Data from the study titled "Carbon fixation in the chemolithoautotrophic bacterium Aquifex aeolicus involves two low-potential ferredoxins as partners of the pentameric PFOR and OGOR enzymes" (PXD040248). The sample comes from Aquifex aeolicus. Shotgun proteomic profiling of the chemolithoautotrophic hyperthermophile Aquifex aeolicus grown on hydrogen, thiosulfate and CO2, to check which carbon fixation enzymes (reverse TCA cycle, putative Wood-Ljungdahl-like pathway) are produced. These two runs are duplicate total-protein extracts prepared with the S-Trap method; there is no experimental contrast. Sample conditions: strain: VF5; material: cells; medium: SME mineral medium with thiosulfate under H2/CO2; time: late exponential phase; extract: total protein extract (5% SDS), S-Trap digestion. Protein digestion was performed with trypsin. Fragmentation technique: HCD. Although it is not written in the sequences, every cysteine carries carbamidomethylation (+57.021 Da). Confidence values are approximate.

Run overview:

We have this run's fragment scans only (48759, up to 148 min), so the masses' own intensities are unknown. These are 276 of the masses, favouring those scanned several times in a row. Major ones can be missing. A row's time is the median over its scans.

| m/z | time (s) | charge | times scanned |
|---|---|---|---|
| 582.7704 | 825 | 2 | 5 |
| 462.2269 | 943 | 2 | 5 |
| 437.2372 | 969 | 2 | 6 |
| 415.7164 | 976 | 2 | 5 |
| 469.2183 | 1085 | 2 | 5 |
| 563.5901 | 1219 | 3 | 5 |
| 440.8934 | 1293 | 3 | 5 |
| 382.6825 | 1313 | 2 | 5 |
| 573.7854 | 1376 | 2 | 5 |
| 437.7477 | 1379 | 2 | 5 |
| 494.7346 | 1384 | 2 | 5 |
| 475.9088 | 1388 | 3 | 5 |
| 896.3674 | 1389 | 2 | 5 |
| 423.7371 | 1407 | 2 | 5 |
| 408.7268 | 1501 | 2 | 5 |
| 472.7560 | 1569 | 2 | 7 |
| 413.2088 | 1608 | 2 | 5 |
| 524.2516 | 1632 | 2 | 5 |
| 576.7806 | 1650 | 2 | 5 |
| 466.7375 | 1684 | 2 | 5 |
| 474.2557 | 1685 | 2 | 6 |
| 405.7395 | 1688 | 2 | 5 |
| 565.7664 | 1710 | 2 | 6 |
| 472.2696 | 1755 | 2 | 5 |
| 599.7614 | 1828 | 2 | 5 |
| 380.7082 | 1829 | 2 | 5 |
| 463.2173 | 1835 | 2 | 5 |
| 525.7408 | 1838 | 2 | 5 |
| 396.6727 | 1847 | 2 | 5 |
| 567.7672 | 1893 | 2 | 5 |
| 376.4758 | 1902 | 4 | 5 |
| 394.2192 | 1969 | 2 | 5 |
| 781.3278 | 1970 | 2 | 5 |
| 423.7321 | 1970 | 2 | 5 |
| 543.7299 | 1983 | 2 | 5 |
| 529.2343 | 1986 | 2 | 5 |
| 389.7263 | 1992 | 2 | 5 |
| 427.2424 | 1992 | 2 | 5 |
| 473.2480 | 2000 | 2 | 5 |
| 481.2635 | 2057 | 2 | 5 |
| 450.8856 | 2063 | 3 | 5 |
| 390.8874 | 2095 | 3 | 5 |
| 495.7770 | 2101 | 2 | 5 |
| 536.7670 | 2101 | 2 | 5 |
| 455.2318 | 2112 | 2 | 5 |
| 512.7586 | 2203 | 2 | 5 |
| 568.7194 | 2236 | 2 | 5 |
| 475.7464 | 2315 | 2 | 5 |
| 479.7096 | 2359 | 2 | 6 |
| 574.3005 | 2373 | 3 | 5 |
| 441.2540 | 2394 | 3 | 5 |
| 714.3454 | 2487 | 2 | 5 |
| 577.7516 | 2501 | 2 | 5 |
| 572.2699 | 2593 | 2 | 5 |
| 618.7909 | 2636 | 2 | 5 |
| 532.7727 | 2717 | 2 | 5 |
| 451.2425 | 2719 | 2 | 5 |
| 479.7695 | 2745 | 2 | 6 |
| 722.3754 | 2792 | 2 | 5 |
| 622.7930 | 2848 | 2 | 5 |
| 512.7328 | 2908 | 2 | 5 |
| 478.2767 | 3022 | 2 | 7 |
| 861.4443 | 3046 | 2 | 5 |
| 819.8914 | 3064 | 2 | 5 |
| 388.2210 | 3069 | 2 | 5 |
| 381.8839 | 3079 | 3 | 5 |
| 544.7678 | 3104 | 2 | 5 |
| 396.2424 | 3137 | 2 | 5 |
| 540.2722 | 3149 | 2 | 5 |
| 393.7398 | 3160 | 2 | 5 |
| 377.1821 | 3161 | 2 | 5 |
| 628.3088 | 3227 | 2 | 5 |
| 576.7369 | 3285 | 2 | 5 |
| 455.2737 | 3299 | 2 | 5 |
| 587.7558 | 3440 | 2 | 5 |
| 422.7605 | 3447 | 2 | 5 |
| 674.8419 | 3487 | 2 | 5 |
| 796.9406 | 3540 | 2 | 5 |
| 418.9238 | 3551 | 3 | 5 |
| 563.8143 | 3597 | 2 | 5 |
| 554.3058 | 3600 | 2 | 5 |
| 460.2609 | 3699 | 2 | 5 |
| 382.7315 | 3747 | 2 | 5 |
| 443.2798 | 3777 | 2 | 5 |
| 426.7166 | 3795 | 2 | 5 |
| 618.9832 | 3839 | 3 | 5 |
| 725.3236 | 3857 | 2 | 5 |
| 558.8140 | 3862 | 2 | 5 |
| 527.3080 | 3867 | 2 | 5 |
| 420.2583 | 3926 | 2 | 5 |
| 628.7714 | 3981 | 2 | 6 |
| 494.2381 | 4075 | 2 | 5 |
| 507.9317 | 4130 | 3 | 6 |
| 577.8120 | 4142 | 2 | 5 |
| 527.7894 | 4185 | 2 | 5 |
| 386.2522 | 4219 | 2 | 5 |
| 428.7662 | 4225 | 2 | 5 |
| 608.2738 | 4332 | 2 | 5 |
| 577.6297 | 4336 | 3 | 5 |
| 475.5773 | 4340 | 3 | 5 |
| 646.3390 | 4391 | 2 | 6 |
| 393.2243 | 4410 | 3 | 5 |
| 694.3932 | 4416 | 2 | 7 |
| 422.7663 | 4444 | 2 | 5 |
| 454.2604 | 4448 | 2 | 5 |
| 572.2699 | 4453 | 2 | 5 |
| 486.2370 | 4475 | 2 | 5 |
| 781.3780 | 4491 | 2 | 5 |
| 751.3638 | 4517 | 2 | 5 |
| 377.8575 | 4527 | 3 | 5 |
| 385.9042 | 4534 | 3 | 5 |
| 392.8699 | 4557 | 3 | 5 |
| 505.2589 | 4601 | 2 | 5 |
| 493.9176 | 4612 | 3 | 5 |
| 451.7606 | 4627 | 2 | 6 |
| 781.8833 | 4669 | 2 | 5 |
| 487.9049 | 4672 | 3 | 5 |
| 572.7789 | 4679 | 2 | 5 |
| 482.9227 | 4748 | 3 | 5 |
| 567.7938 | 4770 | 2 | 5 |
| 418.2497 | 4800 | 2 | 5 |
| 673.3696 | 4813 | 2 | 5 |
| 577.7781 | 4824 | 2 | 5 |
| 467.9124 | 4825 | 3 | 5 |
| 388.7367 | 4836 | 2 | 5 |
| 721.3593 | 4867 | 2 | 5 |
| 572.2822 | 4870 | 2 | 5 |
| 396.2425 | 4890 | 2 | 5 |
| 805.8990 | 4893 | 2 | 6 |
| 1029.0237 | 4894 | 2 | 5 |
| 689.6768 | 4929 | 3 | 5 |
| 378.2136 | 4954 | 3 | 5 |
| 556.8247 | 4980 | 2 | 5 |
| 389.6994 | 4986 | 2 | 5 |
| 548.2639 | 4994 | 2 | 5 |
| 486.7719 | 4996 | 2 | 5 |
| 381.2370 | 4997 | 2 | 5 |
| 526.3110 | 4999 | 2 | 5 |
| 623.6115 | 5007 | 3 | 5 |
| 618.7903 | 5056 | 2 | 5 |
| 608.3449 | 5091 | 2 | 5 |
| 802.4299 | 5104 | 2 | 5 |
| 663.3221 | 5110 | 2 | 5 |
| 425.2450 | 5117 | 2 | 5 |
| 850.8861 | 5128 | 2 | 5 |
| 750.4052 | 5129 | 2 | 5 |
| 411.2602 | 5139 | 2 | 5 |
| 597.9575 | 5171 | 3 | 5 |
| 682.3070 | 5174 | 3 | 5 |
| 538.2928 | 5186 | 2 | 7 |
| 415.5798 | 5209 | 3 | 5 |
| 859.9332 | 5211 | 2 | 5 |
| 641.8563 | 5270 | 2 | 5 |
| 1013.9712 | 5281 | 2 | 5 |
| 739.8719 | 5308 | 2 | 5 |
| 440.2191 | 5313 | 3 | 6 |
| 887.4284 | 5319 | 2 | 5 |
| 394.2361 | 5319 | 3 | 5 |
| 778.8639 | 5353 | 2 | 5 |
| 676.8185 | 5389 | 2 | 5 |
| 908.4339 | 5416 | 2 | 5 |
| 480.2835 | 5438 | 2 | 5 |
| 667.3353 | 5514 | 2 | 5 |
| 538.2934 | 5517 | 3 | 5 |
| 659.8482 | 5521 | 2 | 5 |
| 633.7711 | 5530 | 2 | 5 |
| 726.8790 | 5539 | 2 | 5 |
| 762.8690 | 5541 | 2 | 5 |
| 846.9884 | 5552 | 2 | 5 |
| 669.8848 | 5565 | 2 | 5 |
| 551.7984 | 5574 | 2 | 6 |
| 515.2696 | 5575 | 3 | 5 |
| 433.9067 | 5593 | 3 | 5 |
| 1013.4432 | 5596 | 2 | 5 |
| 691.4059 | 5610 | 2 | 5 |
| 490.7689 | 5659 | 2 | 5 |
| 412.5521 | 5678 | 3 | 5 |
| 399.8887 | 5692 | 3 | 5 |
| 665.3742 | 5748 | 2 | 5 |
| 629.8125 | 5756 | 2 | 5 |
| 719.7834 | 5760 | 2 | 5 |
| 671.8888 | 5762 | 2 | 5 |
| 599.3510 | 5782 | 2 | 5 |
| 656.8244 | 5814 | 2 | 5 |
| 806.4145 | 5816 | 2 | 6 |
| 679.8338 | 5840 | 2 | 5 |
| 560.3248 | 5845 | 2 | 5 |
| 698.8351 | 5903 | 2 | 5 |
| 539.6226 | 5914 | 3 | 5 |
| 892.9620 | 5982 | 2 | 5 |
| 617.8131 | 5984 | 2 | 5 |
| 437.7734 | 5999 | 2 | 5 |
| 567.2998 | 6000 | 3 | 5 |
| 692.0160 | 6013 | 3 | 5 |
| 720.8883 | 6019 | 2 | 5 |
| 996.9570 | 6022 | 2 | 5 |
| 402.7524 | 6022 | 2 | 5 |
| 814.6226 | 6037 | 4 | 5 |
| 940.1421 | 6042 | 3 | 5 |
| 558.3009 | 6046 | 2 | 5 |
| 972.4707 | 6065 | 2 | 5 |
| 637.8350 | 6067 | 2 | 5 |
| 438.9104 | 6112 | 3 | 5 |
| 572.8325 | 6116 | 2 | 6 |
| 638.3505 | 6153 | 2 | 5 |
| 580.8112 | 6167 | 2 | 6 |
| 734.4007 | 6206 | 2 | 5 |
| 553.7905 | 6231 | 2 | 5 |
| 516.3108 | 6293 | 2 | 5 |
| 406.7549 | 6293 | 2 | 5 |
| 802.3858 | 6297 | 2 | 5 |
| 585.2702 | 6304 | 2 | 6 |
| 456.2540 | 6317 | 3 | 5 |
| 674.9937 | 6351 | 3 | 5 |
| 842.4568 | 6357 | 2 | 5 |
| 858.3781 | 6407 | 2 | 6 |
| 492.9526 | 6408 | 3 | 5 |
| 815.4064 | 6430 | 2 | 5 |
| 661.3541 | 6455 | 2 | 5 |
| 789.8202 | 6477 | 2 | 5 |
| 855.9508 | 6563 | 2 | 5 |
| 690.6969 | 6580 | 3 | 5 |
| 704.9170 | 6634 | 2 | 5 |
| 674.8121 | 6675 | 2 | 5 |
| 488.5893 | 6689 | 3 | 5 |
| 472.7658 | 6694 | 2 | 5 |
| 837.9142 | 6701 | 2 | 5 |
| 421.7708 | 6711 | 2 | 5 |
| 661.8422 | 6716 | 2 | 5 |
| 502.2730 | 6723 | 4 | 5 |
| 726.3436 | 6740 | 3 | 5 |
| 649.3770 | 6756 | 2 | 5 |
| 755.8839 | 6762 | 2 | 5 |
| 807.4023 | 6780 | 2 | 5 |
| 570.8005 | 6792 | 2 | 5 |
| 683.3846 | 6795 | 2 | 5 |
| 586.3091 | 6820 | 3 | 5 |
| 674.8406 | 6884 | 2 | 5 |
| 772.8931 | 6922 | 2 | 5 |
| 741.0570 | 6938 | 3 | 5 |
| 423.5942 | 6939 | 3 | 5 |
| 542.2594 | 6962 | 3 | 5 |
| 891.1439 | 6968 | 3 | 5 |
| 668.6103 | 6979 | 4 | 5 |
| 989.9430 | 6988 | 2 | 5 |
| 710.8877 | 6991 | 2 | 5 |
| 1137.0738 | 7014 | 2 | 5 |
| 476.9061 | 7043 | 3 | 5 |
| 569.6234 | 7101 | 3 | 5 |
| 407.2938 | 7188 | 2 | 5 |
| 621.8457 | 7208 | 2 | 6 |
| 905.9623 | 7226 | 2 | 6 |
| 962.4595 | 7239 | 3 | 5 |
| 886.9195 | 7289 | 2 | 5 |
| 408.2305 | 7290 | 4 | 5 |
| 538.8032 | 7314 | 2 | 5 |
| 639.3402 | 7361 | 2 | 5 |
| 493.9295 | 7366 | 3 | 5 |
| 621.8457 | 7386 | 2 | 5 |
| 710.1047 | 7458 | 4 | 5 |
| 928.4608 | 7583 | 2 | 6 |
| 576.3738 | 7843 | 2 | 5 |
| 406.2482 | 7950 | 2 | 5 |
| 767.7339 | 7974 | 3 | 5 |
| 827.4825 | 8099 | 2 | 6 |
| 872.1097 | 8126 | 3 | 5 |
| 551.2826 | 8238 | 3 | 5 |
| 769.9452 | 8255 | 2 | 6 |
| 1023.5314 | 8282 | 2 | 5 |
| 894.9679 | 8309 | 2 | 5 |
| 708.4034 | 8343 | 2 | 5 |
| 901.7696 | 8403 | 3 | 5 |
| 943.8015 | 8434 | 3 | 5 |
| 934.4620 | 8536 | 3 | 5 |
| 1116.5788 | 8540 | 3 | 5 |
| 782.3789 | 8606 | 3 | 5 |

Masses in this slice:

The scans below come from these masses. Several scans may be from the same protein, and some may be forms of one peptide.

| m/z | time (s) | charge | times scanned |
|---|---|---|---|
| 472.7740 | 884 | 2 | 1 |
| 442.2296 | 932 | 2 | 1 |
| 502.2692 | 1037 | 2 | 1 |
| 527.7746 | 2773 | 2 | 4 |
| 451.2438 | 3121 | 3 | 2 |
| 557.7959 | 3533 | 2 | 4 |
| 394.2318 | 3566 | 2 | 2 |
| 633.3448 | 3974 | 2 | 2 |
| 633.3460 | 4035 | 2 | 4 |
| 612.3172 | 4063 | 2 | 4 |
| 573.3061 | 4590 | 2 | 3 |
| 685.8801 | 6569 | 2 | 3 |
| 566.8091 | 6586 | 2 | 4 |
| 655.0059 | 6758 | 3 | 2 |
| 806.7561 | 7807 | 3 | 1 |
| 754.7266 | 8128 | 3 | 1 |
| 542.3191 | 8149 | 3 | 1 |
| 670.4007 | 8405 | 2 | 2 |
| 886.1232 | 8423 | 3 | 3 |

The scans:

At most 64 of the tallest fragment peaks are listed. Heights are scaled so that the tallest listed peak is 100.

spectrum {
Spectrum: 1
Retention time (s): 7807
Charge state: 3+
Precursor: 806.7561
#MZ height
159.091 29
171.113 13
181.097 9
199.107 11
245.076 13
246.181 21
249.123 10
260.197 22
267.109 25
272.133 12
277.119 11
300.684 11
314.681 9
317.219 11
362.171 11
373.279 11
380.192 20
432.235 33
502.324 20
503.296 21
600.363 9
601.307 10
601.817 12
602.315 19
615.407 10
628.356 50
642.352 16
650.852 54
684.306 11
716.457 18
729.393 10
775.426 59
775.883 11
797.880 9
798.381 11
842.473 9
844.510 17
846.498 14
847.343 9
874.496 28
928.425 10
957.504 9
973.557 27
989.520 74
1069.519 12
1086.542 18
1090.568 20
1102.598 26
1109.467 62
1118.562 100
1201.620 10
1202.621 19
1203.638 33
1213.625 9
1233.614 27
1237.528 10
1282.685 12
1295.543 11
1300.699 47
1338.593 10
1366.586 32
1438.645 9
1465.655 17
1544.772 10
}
Best hit: RFQPVFVDEPTEEQTIEILK [99%]
Ion assignments: {"PT-CO internal": 171.113, "PT-H2O internal": 181.097, "PT internal": 199.107, "DE internal": 245.076, "y2": 260.197, "b5 2+": 314.681, "FVD internal": 362.171, "y3": 373.279, "b3": 432.235, "y4": 502.324, "a5": 600.363, "y5": 615.407, "b5": 628.356, "y11 2+": 650.852, "y6": 716.457, "b6": 775.426, "y7": 844.510, "a7": 846.498, "b7": 874.496, "y8": 973.557, "b8": 989.520, "a9": 1090.568, "y9": 1102.598, "b9": 1118.562, "y10": 1203.638, "y11-H2O": 1282.685, "y11": 1300.699, "y13": 1544.772}

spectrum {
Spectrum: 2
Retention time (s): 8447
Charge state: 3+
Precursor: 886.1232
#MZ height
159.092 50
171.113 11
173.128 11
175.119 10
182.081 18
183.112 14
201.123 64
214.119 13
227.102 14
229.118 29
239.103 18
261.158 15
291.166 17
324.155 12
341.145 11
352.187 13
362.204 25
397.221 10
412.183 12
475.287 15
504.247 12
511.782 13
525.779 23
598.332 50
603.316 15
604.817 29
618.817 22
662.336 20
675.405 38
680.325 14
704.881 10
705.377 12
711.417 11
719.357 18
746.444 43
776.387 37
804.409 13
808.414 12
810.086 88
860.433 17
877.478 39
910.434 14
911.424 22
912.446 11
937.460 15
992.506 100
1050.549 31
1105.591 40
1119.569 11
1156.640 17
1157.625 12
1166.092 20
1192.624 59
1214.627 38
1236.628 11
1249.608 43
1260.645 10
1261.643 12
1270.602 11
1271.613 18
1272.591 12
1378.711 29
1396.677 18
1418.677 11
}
Best hit: EVPPELQDKEIWSIDMASLLAGSK [99%]
Ion assignments: {"imm. W": 159.092, "a2": 201.123, "PE internal": 227.102, "b2": 229.118, "y3": 291.166, "PPE internal": 324.155, "y4": 362.204, "y5": 475.287, "y7": 675.405, "PPELQD internal": 680.325, "y8": 746.444, "b13 2+": 776.387, "y22 3+": 810.086, "y9": 877.478, "y10": 992.506, "y11": 1105.591, "y21 2+": 1166.092, "y12": 1192.624, "y22 2+": 1214.627, "b11-H2O": 1260.645, "b11-NH3": 1261.643, "y13": 1378.711}

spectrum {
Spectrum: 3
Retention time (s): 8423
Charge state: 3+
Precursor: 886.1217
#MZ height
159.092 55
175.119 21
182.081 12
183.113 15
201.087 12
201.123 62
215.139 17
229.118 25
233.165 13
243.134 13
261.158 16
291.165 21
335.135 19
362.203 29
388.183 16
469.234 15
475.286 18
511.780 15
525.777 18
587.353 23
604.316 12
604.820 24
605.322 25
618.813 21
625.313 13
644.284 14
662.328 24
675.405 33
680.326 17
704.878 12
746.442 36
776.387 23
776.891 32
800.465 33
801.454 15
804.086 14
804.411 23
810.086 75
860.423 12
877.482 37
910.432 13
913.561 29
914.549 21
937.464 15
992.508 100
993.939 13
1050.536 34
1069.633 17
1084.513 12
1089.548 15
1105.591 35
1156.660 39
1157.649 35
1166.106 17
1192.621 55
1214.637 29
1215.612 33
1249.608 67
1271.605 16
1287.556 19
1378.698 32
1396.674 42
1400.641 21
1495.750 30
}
Same precursor as scan 2 and at about the same time. Shared peaks include scan 2's y9, y10, y11, y12, y13, y21 2+, y22 2+ and y22 3+.
Best hit: EVPPELQDKEIWSIDMASLLAGSK [99%]
Ion assignments: {"imm. W": 159.092, "a2": 201.123, "b2": 229.118, "y3": 291.165, "y4": 362.203, "y5": 475.286, "y7": 675.405, "PPELQD internal": 680.326, "y8": 746.442, "b13 2+": 776.387, "b13 2+ M+1": 776.891, "y22 3+": 810.086, "y9": 877.482, "y10": 992.508, "y11": 1105.591, "y21 2+": 1166.106, "y12": 1192.621, "y22 2+": 1214.637, "y13": 1378.698}

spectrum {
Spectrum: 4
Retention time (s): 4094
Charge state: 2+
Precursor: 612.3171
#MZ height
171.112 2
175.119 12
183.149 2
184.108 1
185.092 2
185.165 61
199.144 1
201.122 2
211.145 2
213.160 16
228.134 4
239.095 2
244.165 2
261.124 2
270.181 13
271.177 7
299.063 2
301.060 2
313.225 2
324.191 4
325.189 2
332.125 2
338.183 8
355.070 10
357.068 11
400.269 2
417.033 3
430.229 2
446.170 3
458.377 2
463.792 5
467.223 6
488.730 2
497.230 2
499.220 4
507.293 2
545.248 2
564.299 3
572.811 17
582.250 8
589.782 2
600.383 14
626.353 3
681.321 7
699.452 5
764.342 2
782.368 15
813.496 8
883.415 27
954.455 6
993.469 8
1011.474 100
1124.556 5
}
Best hit: VIGATTVDEYR [99%]
Ion assignments: {"IG internal": 171.112, "y1": 175.119, "a2": 185.165, "TV internal": 201.122, "b2": 213.160, "b3": 270.181, "y2": 338.183, "y3": 467.223, "y4": 582.250, "y5": 681.321, "y6": 782.368, "y7": 883.415, "y8": 954.455, "y9-H2O": 993.469, "y9": 1011.474, "y10": 1124.556}

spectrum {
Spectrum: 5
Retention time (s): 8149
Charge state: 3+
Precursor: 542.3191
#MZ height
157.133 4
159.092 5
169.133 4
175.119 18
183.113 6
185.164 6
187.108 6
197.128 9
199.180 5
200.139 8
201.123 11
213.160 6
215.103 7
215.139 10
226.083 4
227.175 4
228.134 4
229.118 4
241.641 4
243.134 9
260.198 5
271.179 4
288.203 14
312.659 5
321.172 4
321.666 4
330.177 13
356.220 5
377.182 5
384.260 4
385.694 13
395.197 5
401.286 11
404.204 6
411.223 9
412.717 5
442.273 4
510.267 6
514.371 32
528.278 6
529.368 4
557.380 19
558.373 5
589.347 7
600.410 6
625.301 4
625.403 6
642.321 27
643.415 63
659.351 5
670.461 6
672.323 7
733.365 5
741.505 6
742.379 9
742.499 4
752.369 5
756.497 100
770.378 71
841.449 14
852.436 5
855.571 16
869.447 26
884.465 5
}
Best hit: EREINQVIEILLR [99%]
Ion assignments: {"y1": 175.119, "VI-CO internal": 185.164, "IL-CO internal": 199.180, "IN-CO internal": 200.139, "VI internal": 213.160, "EI-CO internal": 215.139, "IL internal": 227.175, "IN internal": 228.134, "EI internal": 243.134, "y2-NH3": 271.179, "y2": 288.203, "b5-H2O 2+": 312.659, "b5 2+": 321.666, "IEI internal": 356.220, "b6-NH3 2+": 377.182, "y3-NH3": 384.260, "b6 2+": 385.694, "y3": 401.286, "b4-H2O": 510.267, "y4": 514.371, "b4": 528.278, "y5-H2O": 625.403, "b5": 642.321, "y5": 643.415, "b6-H2O": 752.369, "y6": 756.497, "b6": 770.378, "a7": 841.449, "y7": 855.571, "b7": 869.447}

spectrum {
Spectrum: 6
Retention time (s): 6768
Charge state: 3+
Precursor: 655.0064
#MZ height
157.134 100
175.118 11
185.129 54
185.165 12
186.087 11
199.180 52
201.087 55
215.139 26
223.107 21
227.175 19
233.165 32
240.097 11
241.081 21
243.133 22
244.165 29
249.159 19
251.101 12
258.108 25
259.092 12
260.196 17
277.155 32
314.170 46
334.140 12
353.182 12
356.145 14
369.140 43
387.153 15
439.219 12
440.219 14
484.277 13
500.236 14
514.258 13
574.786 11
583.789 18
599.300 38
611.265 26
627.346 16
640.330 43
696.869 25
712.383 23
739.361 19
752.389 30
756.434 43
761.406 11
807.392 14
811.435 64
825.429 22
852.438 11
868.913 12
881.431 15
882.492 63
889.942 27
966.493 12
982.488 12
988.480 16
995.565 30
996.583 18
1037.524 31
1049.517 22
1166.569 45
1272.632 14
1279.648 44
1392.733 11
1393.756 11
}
Best hit: ALEEQIIEANLKGDYEK [99%]
Ion assignments: {"a2": 157.134, "b2": 185.129, "b3": 314.170, "EEQ-H2O internal": 369.140, "EEQ internal": 387.153, "y3": 439.219, "LEEQ internal": 500.236, "y10-H2O 2+": 574.786, "y10 2+": 583.789, "y5": 611.265, "y11 2+": 640.330, "y12 2+": 696.869, "y6": 739.361, "y13-NH3 2+": 752.389, "y14 2+": 825.429, "y7": 852.438, "y15-NH3 2+": 881.431, "y15 2+": 889.942, "y8": 966.493, "y9": 1037.524, "y10": 1166.569, "y11": 1279.648, "y12": 1392.733}
Another precursor seems to contribute: AEIIGIIPEEPK (2+, m/z 654.87): b2 201.087, y2 244.165, b5 484.277, y5 599.300, y6 712.383, y8 882.492

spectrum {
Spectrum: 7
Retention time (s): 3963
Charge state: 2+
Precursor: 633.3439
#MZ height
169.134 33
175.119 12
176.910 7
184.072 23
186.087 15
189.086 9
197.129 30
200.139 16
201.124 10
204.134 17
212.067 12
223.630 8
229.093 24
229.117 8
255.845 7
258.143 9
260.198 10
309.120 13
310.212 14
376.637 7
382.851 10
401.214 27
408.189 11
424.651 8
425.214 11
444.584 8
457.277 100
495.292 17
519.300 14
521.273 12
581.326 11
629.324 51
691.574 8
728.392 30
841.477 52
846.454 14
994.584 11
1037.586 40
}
Best hit: NNPVLVGDPGVGK [99%]
Ion assignments: {"PV-CO internal": 169.134, "PV internal": 197.129, "y2": 204.134, "b2-NH3": 212.067, "b2": 229.093, "b3-NH3": 309.120, "PVL internal": 310.212, "b4-NH3": 408.189, "b4": 425.214, "y5": 457.277, "y11 2+": 519.300, "b5-NH3": 521.273, "PVLVGD internal": 581.326, "y7": 629.324, "y8": 728.392, "y9": 841.477}

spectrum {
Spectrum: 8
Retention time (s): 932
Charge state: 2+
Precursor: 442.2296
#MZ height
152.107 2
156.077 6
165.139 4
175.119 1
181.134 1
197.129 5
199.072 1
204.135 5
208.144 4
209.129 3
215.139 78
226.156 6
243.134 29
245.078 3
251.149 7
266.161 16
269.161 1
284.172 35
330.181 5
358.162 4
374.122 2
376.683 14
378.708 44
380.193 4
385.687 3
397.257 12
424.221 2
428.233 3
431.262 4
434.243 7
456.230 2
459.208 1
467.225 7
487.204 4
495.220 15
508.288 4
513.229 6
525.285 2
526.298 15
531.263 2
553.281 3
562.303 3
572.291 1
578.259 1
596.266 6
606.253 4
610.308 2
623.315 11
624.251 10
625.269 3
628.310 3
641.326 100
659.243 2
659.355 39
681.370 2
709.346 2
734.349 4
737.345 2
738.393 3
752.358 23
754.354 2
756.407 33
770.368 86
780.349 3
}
Best hit: LEDELHK [99%]
Ion assignments: {"a2": 215.139, "b2": 243.134, "ED internal": 245.078, "LH internal": 251.149, "y2-H2O": 266.161, "y2": 284.172, "b3": 358.162, "EDE internal": 374.122, "y6-H2O 2+": 376.683, "ELH internal": 380.193, "y6 2+": 385.687, "y3": 397.257, "a4": 459.208, "b4": 487.204, "DELH internal": 495.220, "y4-H2O": 508.288, "y4": 526.298, "y5-H2O": 623.315, "y5": 641.326, "b6": 737.345, "y6-H2O": 752.358, "y6": 770.368}
Another precursor seems to contribute: KPPMGGIGK (2+, m/z 442.75): y2 204.135, b2 226.156, y5 431.262, y6 562.303, y7 659.355, b8 738.393, y8 756.407

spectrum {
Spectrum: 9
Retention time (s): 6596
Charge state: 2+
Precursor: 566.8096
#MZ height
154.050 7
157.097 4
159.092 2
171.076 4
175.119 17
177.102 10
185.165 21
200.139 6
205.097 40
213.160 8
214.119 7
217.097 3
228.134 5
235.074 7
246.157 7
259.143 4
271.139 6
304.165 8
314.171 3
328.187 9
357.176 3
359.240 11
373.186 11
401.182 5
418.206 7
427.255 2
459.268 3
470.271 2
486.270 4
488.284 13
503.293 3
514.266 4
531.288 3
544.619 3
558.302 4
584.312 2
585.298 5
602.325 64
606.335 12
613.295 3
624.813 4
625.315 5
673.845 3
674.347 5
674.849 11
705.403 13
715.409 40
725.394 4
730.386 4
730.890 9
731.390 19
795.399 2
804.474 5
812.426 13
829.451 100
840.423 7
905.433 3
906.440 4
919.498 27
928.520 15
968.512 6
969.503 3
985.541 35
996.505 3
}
Best hit: FGVNLNELAR [99%]
Ion assignments: {"GV internal": 157.097, "y1": 175.119, "a2": 177.102, "NL-CO internal": 200.139, "b2": 205.097, "VN internal": 214.119, "NL internal": 228.134, "y2": 246.157, "GVN internal": 271.139, "b3": 304.165, "ELA internal": 314.171, "LNE internal": 357.176, "y3": 359.240, "b4-NH3": 401.182, "b4": 418.206, "y4-H2O": 470.271, "y4": 488.284, "a5": 503.293, "b5-NH3": 514.266, "b5": 531.288, "y5-H2O": 584.312, "y5-NH3": 585.298, "y5": 602.325, "y6": 715.409, "y7-NH3": 812.426, "y7": 829.451, "y8": 928.520, "y9-NH3": 968.512, "y9": 985.541}

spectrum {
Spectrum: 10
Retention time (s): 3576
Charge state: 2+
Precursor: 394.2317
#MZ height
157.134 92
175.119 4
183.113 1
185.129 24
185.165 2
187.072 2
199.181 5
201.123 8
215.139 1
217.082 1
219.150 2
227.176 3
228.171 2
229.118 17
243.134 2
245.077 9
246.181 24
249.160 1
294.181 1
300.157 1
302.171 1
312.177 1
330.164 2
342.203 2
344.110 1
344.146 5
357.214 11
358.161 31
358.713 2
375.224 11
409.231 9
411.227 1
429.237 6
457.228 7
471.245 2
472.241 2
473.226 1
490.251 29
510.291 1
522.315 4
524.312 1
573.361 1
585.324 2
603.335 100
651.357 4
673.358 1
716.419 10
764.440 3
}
Best hit: ALLDEVK [99%]
Ion assignments: {"a2": 157.134, "b2": 185.129, "LL-CO internal": 199.181, "LD-CO internal": 201.123, "DE-CO internal": 217.082, "LL internal": 227.176, "y2-H2O": 228.171, "LD internal": 229.118, "DE internal": 245.077, "y2": 246.181, "y5 2+": 302.171, "LLD internal": 342.203, "DEV internal": 344.146, "y3-H2O": 357.214, "LDE internal": 358.161, "y6 2+": 358.713, "y3": 375.224, "LDEV internal": 457.228, "LLDE internal": 471.245, "y4-H2O": 472.241, "y4-NH3": 473.226, "y4": 490.251, "y5-H2O": 585.324, "y5": 603.335, "y6": 716.419}

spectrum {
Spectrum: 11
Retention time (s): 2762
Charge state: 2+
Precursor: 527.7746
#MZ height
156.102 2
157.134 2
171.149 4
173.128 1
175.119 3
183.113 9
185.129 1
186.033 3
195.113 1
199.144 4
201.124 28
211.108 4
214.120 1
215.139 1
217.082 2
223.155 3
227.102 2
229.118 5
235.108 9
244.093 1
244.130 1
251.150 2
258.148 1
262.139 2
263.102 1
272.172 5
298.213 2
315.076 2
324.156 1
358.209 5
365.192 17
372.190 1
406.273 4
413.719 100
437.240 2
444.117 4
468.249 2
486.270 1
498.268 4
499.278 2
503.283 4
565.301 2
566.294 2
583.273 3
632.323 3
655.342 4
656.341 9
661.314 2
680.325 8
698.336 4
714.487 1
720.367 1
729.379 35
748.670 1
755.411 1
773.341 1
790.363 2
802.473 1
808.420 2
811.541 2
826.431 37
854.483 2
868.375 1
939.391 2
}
Against scan 2, the neutral mass is about 1601.81 Da lighter. The peaks in common include that scan's b2. Shifted by that mass, divided by the ion's charge: that scan's y21 2+ to 365.192 (y6 2+ here), y22 2+ to 413.719 (y7 2+ here).
Best hit: EVPPELQDK [99%]
Ion assignments: {"PP internal": 195.113, "a2": 201.124, "b2-H2O": 211.108, "PE internal": 227.102, "b2": 229.118, "QD internal": 244.093, "y2-H2O": 244.130, "y2": 262.139, "PPE internal": 324.156, "y6 2+": 365.192, "y3-H2O": 372.190, "y7 2+": 413.719, "PPEL internal": 437.240, "y4": 503.283, "PPELQ internal": 565.301, "PELQD internal": 583.273, "y5": 632.323, "PPELQD internal": 680.325, "y6": 729.379, "y7-H2O": 808.420, "y7": 826.431}

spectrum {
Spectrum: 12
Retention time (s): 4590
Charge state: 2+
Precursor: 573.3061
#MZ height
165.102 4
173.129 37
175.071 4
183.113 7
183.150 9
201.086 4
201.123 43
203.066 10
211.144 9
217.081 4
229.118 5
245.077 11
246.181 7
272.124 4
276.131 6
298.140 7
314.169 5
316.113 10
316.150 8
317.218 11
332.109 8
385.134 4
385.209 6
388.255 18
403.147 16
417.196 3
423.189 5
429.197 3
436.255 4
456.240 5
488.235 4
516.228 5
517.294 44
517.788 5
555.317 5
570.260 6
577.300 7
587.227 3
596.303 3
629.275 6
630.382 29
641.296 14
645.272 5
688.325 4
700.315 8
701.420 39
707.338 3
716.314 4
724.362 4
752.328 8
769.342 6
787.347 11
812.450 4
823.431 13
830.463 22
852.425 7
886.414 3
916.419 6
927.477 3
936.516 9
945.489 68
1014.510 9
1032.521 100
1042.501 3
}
Best hit: ISDEAIEAAVK [99%]
Ion assignments: {"a2": 173.129, "SD-CO internal": 175.071, "b2-H2O": 183.113, "EA internal": 201.086, "b2": 201.123, "SD internal": 203.066, "DE-CO internal": 217.081, "DE internal": 245.077, "y2": 246.181, "EAA internal": 272.124, "b3-H2O": 298.140, "EAI internal": 314.169, "DEA internal": 316.113, "b3": 316.150, "y3": 317.218, "SDE internal": 332.109, "AIEA internal": 385.209, "y4": 388.255, "SDEA internal": 403.147, "DEAI internal": 429.197, "a5": 488.235, "b5": 516.228, "y5": 517.294, "y6": 630.382, "y7": 701.420, "y8-H2O": 812.450, "y8": 830.463, "y9-H2O": 927.477, "y9": 945.489, "y10-H2O": 1014.510, "y10": 1032.521}
Another precursor seems to contribute: IPLVQNYTAK (2+, m/z 573.83): b2 211.144, y5 596.303, y6 724.362, y7 823.431, y8 936.516

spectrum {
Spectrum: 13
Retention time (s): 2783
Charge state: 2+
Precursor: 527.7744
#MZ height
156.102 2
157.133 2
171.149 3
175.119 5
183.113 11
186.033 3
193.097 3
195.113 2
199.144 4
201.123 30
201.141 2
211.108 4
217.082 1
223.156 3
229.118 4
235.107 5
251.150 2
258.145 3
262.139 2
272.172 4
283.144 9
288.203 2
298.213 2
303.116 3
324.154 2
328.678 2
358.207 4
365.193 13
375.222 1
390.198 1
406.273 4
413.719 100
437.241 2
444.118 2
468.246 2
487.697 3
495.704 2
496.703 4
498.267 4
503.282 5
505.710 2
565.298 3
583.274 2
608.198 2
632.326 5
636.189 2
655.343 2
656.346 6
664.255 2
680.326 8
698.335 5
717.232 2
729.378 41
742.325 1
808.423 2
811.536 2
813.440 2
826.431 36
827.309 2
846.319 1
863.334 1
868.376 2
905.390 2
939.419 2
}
Same precursor as scan 11 and at about the same time. Shared peaks include that scan's b2, y2, y4, y5, y6, y6 2+, y7 and y7 2+.
Best hit: EVPPELQDK [99%]
Ion assignments: {"PP internal": 195.113, "a2": 201.123, "b2-H2O": 211.108, "b2": 229.118, "y2": 262.139, "PPE internal": 324.154, "y6 2+": 365.193, "y3": 390.198, "y7 2+": 413.719, "PPEL internal": 437.241, "PELQ internal": 468.246, "y4": 503.282, "PPELQ internal": 565.298, "PELQD internal": 583.274, "y5": 632.326, "PPELQD internal": 680.326, "y6": 729.378, "y7-H2O": 808.423, "y7": 826.431}

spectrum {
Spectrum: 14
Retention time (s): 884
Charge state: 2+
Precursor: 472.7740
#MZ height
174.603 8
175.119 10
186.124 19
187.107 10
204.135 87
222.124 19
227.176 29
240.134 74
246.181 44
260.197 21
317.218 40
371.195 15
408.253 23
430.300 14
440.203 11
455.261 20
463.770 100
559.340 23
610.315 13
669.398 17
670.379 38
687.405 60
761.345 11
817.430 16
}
Best hit: EKQELLGK [99%]
Ion assignments: {"y2-H2O": 186.124, "y2-NH3": 187.107, "y2": 204.135, "LL internal": 227.176, "b2-H2O": 240.134, "y3": 317.218, "QEL internal": 371.195, "y7 2+": 408.253, "y4": 430.300, "precursor-H2O 2+": 463.770, "y5": 559.340, "b5-H2O": 610.315, "y6-H2O": 669.398, "y6-NH3": 670.379, "y6": 687.405}

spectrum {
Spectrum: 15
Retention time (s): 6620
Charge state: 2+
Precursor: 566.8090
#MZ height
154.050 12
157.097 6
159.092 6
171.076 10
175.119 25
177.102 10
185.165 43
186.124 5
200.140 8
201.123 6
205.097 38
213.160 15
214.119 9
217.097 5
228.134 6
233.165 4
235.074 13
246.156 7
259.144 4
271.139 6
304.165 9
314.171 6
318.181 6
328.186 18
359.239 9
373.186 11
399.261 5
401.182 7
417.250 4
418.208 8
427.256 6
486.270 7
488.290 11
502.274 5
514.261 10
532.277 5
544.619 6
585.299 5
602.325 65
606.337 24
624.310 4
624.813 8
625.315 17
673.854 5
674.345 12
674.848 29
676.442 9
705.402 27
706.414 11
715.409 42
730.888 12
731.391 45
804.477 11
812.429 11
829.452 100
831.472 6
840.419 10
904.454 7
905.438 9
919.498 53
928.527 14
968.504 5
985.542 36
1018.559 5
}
Same precursor as scan 9 and at about the same time. The peaks in common include that scan's y1, y2, y3, y5, y6, y7, y8 and y9.
Best hit: FGVNLNELAR [99%]
Ion assignments: {"GV internal": 157.097, "y1": 175.119, "a2": 177.102, "VN-CO internal": 186.124, "NL-CO internal": 200.140, "b2": 205.097, "VN internal": 214.119, "NL internal": 228.134, "y2": 246.156, "GVN internal": 271.139, "b3": 304.165, "ELA internal": 314.171, "y3": 359.239, "b4-NH3": 401.182, "b4": 418.208, "b5-NH3": 514.261, "y5-NH3": 585.299, "y5": 602.325, "y6": 715.409, "y7-NH3": 812.429, "y7": 829.452, "y8": 928.527, "y9": 985.542}

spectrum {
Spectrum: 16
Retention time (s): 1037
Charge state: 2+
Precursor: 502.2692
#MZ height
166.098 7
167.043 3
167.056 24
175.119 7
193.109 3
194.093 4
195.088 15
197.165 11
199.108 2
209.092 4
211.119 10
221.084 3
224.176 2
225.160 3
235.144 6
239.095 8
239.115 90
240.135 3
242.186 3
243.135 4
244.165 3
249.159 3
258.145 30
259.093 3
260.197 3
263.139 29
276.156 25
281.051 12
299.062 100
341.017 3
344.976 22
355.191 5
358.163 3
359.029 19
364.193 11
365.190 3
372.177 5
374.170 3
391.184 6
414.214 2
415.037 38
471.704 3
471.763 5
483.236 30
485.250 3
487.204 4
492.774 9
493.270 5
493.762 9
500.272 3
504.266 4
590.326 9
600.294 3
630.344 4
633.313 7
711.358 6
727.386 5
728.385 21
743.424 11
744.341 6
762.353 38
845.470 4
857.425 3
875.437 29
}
Best hit: KIEELDEK [99%]
Ion assignments: {"b2-H2O": 224.176, "b2-NH3": 225.160, "b2": 242.186, "y2-H2O": 258.145, "y2": 276.156, "ELD internal": 358.163, "IEE internal": 372.177, "y3": 391.184, "EELD internal": 487.204, "precursor-H2O 2+": 493.270, "precursor-NH3 2+": 493.762, "b4": 500.272, "y4": 504.266, "y5": 633.313, "b6-NH3": 711.358, "b6": 728.385, "y6-H2O": 744.341, "y6": 762.353, "b7": 857.425, "y7": 875.437}

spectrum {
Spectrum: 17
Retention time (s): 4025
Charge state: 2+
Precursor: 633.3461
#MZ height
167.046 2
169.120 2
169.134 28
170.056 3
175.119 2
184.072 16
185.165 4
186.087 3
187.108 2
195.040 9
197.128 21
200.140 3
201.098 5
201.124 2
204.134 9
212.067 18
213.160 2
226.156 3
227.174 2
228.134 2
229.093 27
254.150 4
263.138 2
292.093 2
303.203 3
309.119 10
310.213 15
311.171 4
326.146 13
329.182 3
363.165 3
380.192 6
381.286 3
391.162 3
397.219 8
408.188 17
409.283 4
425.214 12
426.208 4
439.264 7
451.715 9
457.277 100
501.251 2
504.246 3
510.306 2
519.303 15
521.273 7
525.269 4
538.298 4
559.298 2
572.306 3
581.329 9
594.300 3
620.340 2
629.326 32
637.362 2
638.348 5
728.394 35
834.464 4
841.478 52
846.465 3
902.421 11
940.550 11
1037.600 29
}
The same precursor as scan 7. Shared peaks include that scan's b2, b4, y2, y5, y7, y8, y9 and y11 2+.
Best hit: NNPVLVGDPGVGK [99%]
Ion assignments: {"PV-CO internal": 169.134, "VL-CO internal": 185.165, "y2-NH3": 187.108, "PV internal": 197.128, "a2": 201.098, "y2": 204.134, "b2-NH3": 212.067, "VL internal": 213.160, "b2": 229.093, "PGV internal": 254.150, "y3": 303.203, "b3-NH3": 309.119, "PVL internal": 310.213, "NPV internal": 311.171, "b3": 326.146, "a4": 397.219, "b4-NH3": 408.188, "PVLV internal": 409.283, "b4": 425.214, "y5": 457.277, "a5": 510.306, "y11 2+": 519.303, "b5-NH3": 521.273, "b5": 538.298, "y6": 572.306, "PVLVGD internal": 581.329, "b6-NH3": 620.340, "y7": 629.326, "b6": 637.362, "y8": 728.394, "y9": 841.478, "y10": 940.550, "y11": 1037.600}

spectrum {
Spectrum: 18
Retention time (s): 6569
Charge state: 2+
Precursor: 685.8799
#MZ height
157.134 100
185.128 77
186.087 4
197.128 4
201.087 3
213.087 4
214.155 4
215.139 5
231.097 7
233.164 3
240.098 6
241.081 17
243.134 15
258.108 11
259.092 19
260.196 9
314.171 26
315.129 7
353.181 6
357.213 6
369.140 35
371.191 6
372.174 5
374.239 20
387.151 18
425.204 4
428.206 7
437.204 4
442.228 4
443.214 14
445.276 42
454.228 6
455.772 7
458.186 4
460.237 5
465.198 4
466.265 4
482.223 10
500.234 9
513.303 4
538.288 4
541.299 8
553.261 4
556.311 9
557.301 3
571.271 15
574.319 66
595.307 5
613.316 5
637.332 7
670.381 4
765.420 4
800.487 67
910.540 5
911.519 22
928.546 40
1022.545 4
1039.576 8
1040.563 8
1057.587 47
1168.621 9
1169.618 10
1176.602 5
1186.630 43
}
Relative to scan 6, this peptide measures about 592.25 Da lighter. The peaks in common include scan 6's b2 and b3. Moved by the same mass: scan 6's y8 to 374.239 (y3 here), y9 to 445.276 (y4 here), y10 to 574.319 (y5 here), y12 to 800.487 (y7 here).
Best hit: ALEEQIIEANLK [99%]
Ion assignments: {"a2": 157.134, "b2": 185.128, "AN internal": 186.087, "EA internal": 201.087, "LE-CO internal": 215.139, "EE-CO internal": 231.097, "EQ-H2O internal": 240.098, "EE-H2O internal": 241.081, "LE internal": 243.134, "EQ internal": 258.108, "EE internal": 259.092, "y2": 260.196, "b3": 314.171, "EAN internal": 315.129, "EQI-H2O internal": 353.181, "y3-NH3": 357.213, "EEQ-H2O internal": 369.140, "EQI internal": 371.191, "LEE internal": 372.174, "y3": 374.239, "EEQ internal": 387.151, "b4-H2O": 425.204, "b4": 443.214, "y4": 445.276, "y8-H2O 2+": 455.772, "LEEQ internal": 500.234, "b5-H2O": 553.261, "y5-H2O": 556.311, "b5": 571.271, "y5": 574.319, "y6-NH3": 670.381, "y7": 800.487, "y8-H2O": 910.540, "y8-NH3": 911.519, "y8": 928.546, "y9-H2O": 1039.576, "y9-NH3": 1040.563, "y9": 1057.587, "y10-H2O": 1168.621, "y10-H2O M+1": 1169.618, "y10": 1186.630}

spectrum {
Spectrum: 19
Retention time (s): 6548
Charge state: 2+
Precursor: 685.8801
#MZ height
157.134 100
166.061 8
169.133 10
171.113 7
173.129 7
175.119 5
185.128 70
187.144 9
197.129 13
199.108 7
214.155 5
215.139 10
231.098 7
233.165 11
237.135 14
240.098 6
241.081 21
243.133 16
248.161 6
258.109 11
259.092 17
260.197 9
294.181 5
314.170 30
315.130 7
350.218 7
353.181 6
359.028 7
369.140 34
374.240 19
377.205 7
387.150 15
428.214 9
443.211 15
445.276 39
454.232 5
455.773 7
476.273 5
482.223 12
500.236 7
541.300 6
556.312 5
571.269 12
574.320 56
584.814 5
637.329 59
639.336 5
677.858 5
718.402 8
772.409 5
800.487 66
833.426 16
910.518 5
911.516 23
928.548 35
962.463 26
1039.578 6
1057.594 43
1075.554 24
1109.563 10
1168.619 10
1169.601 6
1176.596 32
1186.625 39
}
The same precursor as scan 18 and at about the same time. Recurring here: that scan's y2, y3, y4, y5, y7, y8, y9 and y10.
Best hit: ALEEQIIEANLK [99%]
Ion assignments: {"a2": 157.134, "b2": 185.128, "LE-CO internal": 215.139, "EE-CO internal": 231.098, "EQ-H2O internal": 240.098, "EE-H2O internal": 241.081, "LE internal": 243.133, "EQ internal": 258.109, "EE internal": 259.092, "y2": 260.197, "b3": 314.170, "EAN internal": 315.130, "EEQ-H2O internal": 369.140, "y3": 374.240, "EEQ internal": 387.150, "IEAN internal": 428.214, "b4": 443.211, "y4": 445.276, "y8-H2O 2+": 455.773, "LEEQ internal": 500.236, "y5-H2O": 556.312, "b5": 571.269, "y5": 574.320, "y10-H2O 2+": 584.814, "y7": 800.487, "y8-NH3": 911.516, "y8": 928.548, "y9-H2O": 1039.578, "y9": 1057.594, "y10-H2O": 1168.619, "y10-NH3": 1169.601, "y10": 1186.625}
Another precursor seems to contribute: VPTLEDLEVTEK (2+, m/z 686.86): b2 197.129, y3 377.205, y4 476.273, y6 718.402, y7 833.426, y8 962.463, y9 1075.554, y10 1176.596

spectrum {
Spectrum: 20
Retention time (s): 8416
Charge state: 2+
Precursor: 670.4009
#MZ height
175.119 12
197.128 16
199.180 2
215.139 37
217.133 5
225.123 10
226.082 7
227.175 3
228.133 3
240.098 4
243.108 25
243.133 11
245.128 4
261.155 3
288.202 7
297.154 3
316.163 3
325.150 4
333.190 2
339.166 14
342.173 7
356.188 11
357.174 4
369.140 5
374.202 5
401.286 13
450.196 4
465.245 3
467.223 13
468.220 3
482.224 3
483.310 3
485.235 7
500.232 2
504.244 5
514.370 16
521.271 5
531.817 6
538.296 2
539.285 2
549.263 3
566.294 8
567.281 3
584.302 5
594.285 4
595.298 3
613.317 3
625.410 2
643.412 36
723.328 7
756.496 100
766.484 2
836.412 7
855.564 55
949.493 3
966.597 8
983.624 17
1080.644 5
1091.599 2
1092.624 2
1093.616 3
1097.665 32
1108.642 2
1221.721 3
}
Compared with scan 5, the neutral mass is about 285.15 Da lighter. Shared peaks include that scan's y1, y2, y3, y4, y5, y6 and y7. Shifted by that mass: scan 5's b4 to 243.133 (b2 here), b5 to 357.174 (b3 here), b6 to 485.235 (b4 here), b7 to 584.302 (b5 here).
Best hit: EINQVIEILLR [99%]
Ion assignments: {"y1": 175.119, "IL-CO internal": 199.180, "a2": 215.139, "b2-H2O": 225.123, "IL internal": 227.175, "IN internal": 228.133, "NQ internal": 243.108, "b2": 243.133, "y2": 288.202, "b3-H2O": 339.166, "NQV internal": 342.173, "b3": 357.174, "y3": 401.286, "b4-H2O": 467.223, "y8-H2O 2+": 483.310, "b4": 485.235, "y4": 514.370, "b5-H2O": 566.294, "b5-NH3": 567.281, "b5": 584.302, "y5": 643.412, "y6": 756.496, "y7": 855.564, "y8-NH3": 966.597, "y8": 983.624, "y9-NH3": 1080.644, "y9": 1097.665}

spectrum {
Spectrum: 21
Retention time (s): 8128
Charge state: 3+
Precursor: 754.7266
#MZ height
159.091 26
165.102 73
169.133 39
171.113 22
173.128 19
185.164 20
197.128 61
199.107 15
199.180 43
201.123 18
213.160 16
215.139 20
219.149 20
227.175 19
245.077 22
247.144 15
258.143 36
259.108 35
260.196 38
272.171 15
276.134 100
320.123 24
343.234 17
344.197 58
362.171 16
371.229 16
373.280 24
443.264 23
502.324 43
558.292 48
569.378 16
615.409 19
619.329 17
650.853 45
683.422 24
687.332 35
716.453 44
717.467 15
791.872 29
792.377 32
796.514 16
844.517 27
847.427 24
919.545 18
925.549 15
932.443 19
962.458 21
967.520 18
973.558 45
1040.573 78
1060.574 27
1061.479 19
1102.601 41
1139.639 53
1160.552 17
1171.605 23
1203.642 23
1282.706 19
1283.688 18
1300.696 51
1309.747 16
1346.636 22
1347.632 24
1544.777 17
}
Against scan 1, the neutral mass is about 156.09 Da lighter. Recurring here: that scan's y6, y7, y8, y9, y10, y11, y11 2+ and y13. Moved by the same mass: scan 1's b6 to 619.329 (b5 here), b9 to 962.458 (b8 here).
Best hit: FQPVFVDEPTEEQTIEILK [90%]
Ion assignments: {"b2-NH3": 259.108, "y2": 260.196, "b2": 276.134, "PVF internal": 344.197, "FVD internal": 362.171, "y3": 373.280, "PVFV internal": 443.264, "y4": 502.324, "PVFVD internal": 558.292, "y5": 615.409, "b5": 619.329, "y11 2+": 650.853, "PVFVDE internal": 687.332, "y6": 716.453, "y7": 844.517, "b8": 962.458, "y8": 973.558, "y9": 1102.601, "b10": 1160.552, "y10": 1203.642, "y11-H2O": 1282.706, "y11-NH3": 1283.688, "y11": 1300.696, "y13": 1544.777}

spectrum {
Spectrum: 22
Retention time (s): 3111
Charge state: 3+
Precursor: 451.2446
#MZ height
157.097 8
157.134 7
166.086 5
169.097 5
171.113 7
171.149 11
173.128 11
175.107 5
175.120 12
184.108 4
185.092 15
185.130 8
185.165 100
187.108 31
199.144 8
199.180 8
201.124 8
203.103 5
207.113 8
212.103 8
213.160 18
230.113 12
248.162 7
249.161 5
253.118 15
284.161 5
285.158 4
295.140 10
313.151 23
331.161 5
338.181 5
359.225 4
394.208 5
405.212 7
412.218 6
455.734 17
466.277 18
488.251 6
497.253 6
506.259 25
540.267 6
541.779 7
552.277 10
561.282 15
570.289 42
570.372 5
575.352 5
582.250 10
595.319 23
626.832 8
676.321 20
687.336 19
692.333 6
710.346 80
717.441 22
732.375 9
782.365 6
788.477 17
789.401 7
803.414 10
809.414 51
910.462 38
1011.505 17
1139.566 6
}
Against scan 4, this peptide measures about 128.09 Da heavier. Recurring here: scan 4's b2. Shifted by that mass: that scan's y2 to 466.277 (y3 here), y3 to 595.319 (y4 here), y4 to 710.346 (y5 here), y5 to 809.414 (y6 here), y6 to 910.462 (y7 here).
Best hit: VIGATTVDEYRK [99%]
Ion assignments: {"IG internal": 171.113, "TV-CO internal": 173.128, "TT-CO internal": 175.107, "TT-H2O internal": 185.092, "a2": 185.165, "TV internal": 201.124, "TT internal": 203.103, "GAT-H2O internal": 212.103, "b2": 213.160, "GAT internal": 230.113, "GATT internal": 331.161, "y6 2+": 405.212, "y7 2+": 455.734, "y3": 466.277, "y8-H2O 2+": 497.253, "y8 2+": 506.259, "y9 2+": 541.779, "y10-H2O 2+": 561.282, "y10 2+": 570.289, "y4": 595.319, "y11 2+": 626.832, "y5-H2O": 692.333, "y5": 710.346, "y6": 809.414, "y7": 910.462, "y8": 1011.505, "y10": 1139.566}

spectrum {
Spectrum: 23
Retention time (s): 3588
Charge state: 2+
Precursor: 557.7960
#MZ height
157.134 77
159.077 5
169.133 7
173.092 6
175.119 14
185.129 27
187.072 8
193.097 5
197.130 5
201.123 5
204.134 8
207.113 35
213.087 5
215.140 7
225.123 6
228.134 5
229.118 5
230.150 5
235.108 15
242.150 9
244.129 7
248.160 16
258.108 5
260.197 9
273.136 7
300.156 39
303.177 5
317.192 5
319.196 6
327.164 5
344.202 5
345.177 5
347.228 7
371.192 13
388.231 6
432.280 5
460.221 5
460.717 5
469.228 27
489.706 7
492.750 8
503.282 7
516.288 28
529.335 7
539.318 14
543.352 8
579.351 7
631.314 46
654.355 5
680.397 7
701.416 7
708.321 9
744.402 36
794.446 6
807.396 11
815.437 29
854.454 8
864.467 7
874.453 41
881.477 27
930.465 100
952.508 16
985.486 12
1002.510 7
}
Best hit: AIDALDQAAAR [99%]
Ion assignments: {"a2": 157.134, "DA-CO internal": 159.077, "y1": 175.119, "b2": 185.129, "DA internal": 187.072, "ID-CO internal": 201.123, "ID internal": 229.118, "b3": 300.156, "y3": 317.192, "b4": 371.192, "y4": 388.231, "y5": 516.288, "y6": 631.314, "y7": 744.402, "y8": 815.437, "y9": 930.465}
Another precursor seems to contribute: YASNTFLATK (2+, m/z 558.29): b2 235.108, y2 248.160, y3 319.196, y4 432.280, y5 579.351, y6 680.397, y7 794.446, y8 881.477, y9 952.508

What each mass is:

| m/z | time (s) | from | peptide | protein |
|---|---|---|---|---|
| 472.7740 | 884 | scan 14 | EKQELLGK | clpB |
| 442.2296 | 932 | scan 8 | LEDELHK | clpB |
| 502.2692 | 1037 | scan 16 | KIEELDEK | clpB |
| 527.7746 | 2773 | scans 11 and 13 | EVPPELQDK | clpB |
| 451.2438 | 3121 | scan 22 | VIGATTVDEYRK | clpB |
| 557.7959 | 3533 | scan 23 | AIDALDQAAAR | clpB |
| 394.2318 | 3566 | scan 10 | ALLDEVK | clpB (or a close relative) |
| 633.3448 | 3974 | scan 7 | NNPVLVGDPGVGK | clpB |
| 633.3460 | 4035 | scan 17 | NNPVLVGDPGVGK | clpB |
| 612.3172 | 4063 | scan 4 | VIGATTVDEYR | clpB |
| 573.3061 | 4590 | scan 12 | ISDEAIEAAVK | clpB |
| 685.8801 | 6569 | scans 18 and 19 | ALEEQIIEANLK | clpB |
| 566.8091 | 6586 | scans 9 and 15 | FGVNLNELAR | clpB |
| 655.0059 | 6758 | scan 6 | ALEEQIIEANLKGDYEK | clpB |
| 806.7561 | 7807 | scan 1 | RFQPVFVDEPTEEQTIEILK | clpB |
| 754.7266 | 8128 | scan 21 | FQPVFVDEPTEEQTIEILK | clpB |
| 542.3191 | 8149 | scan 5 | EREINQVIEILLR | clpB |
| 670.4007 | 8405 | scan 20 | EINQVIEILLR | clpB |
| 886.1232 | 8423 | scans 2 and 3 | EVPPELQDKEIWSIDMASLLAGSK | clpB |

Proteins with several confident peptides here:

- Scans 1, 2, 3, 4, 5, 6, 7, 8, 9, 10, 11, 12, 13, 14, 15, 16, 17, 18, 19, 20, 21, 22 and 23: 18 peptides of Chaperone protein ClpB (clpB, O67588). These scans cover residues 298-307, 318-330, 334-346, 361-384, 395-401, 443-454, 465-484, 498-508, 523-533, 554-570, 584-591, 605-612 and 683-689 of its 1006 residues. 1 of the peptides could also come from a close relative.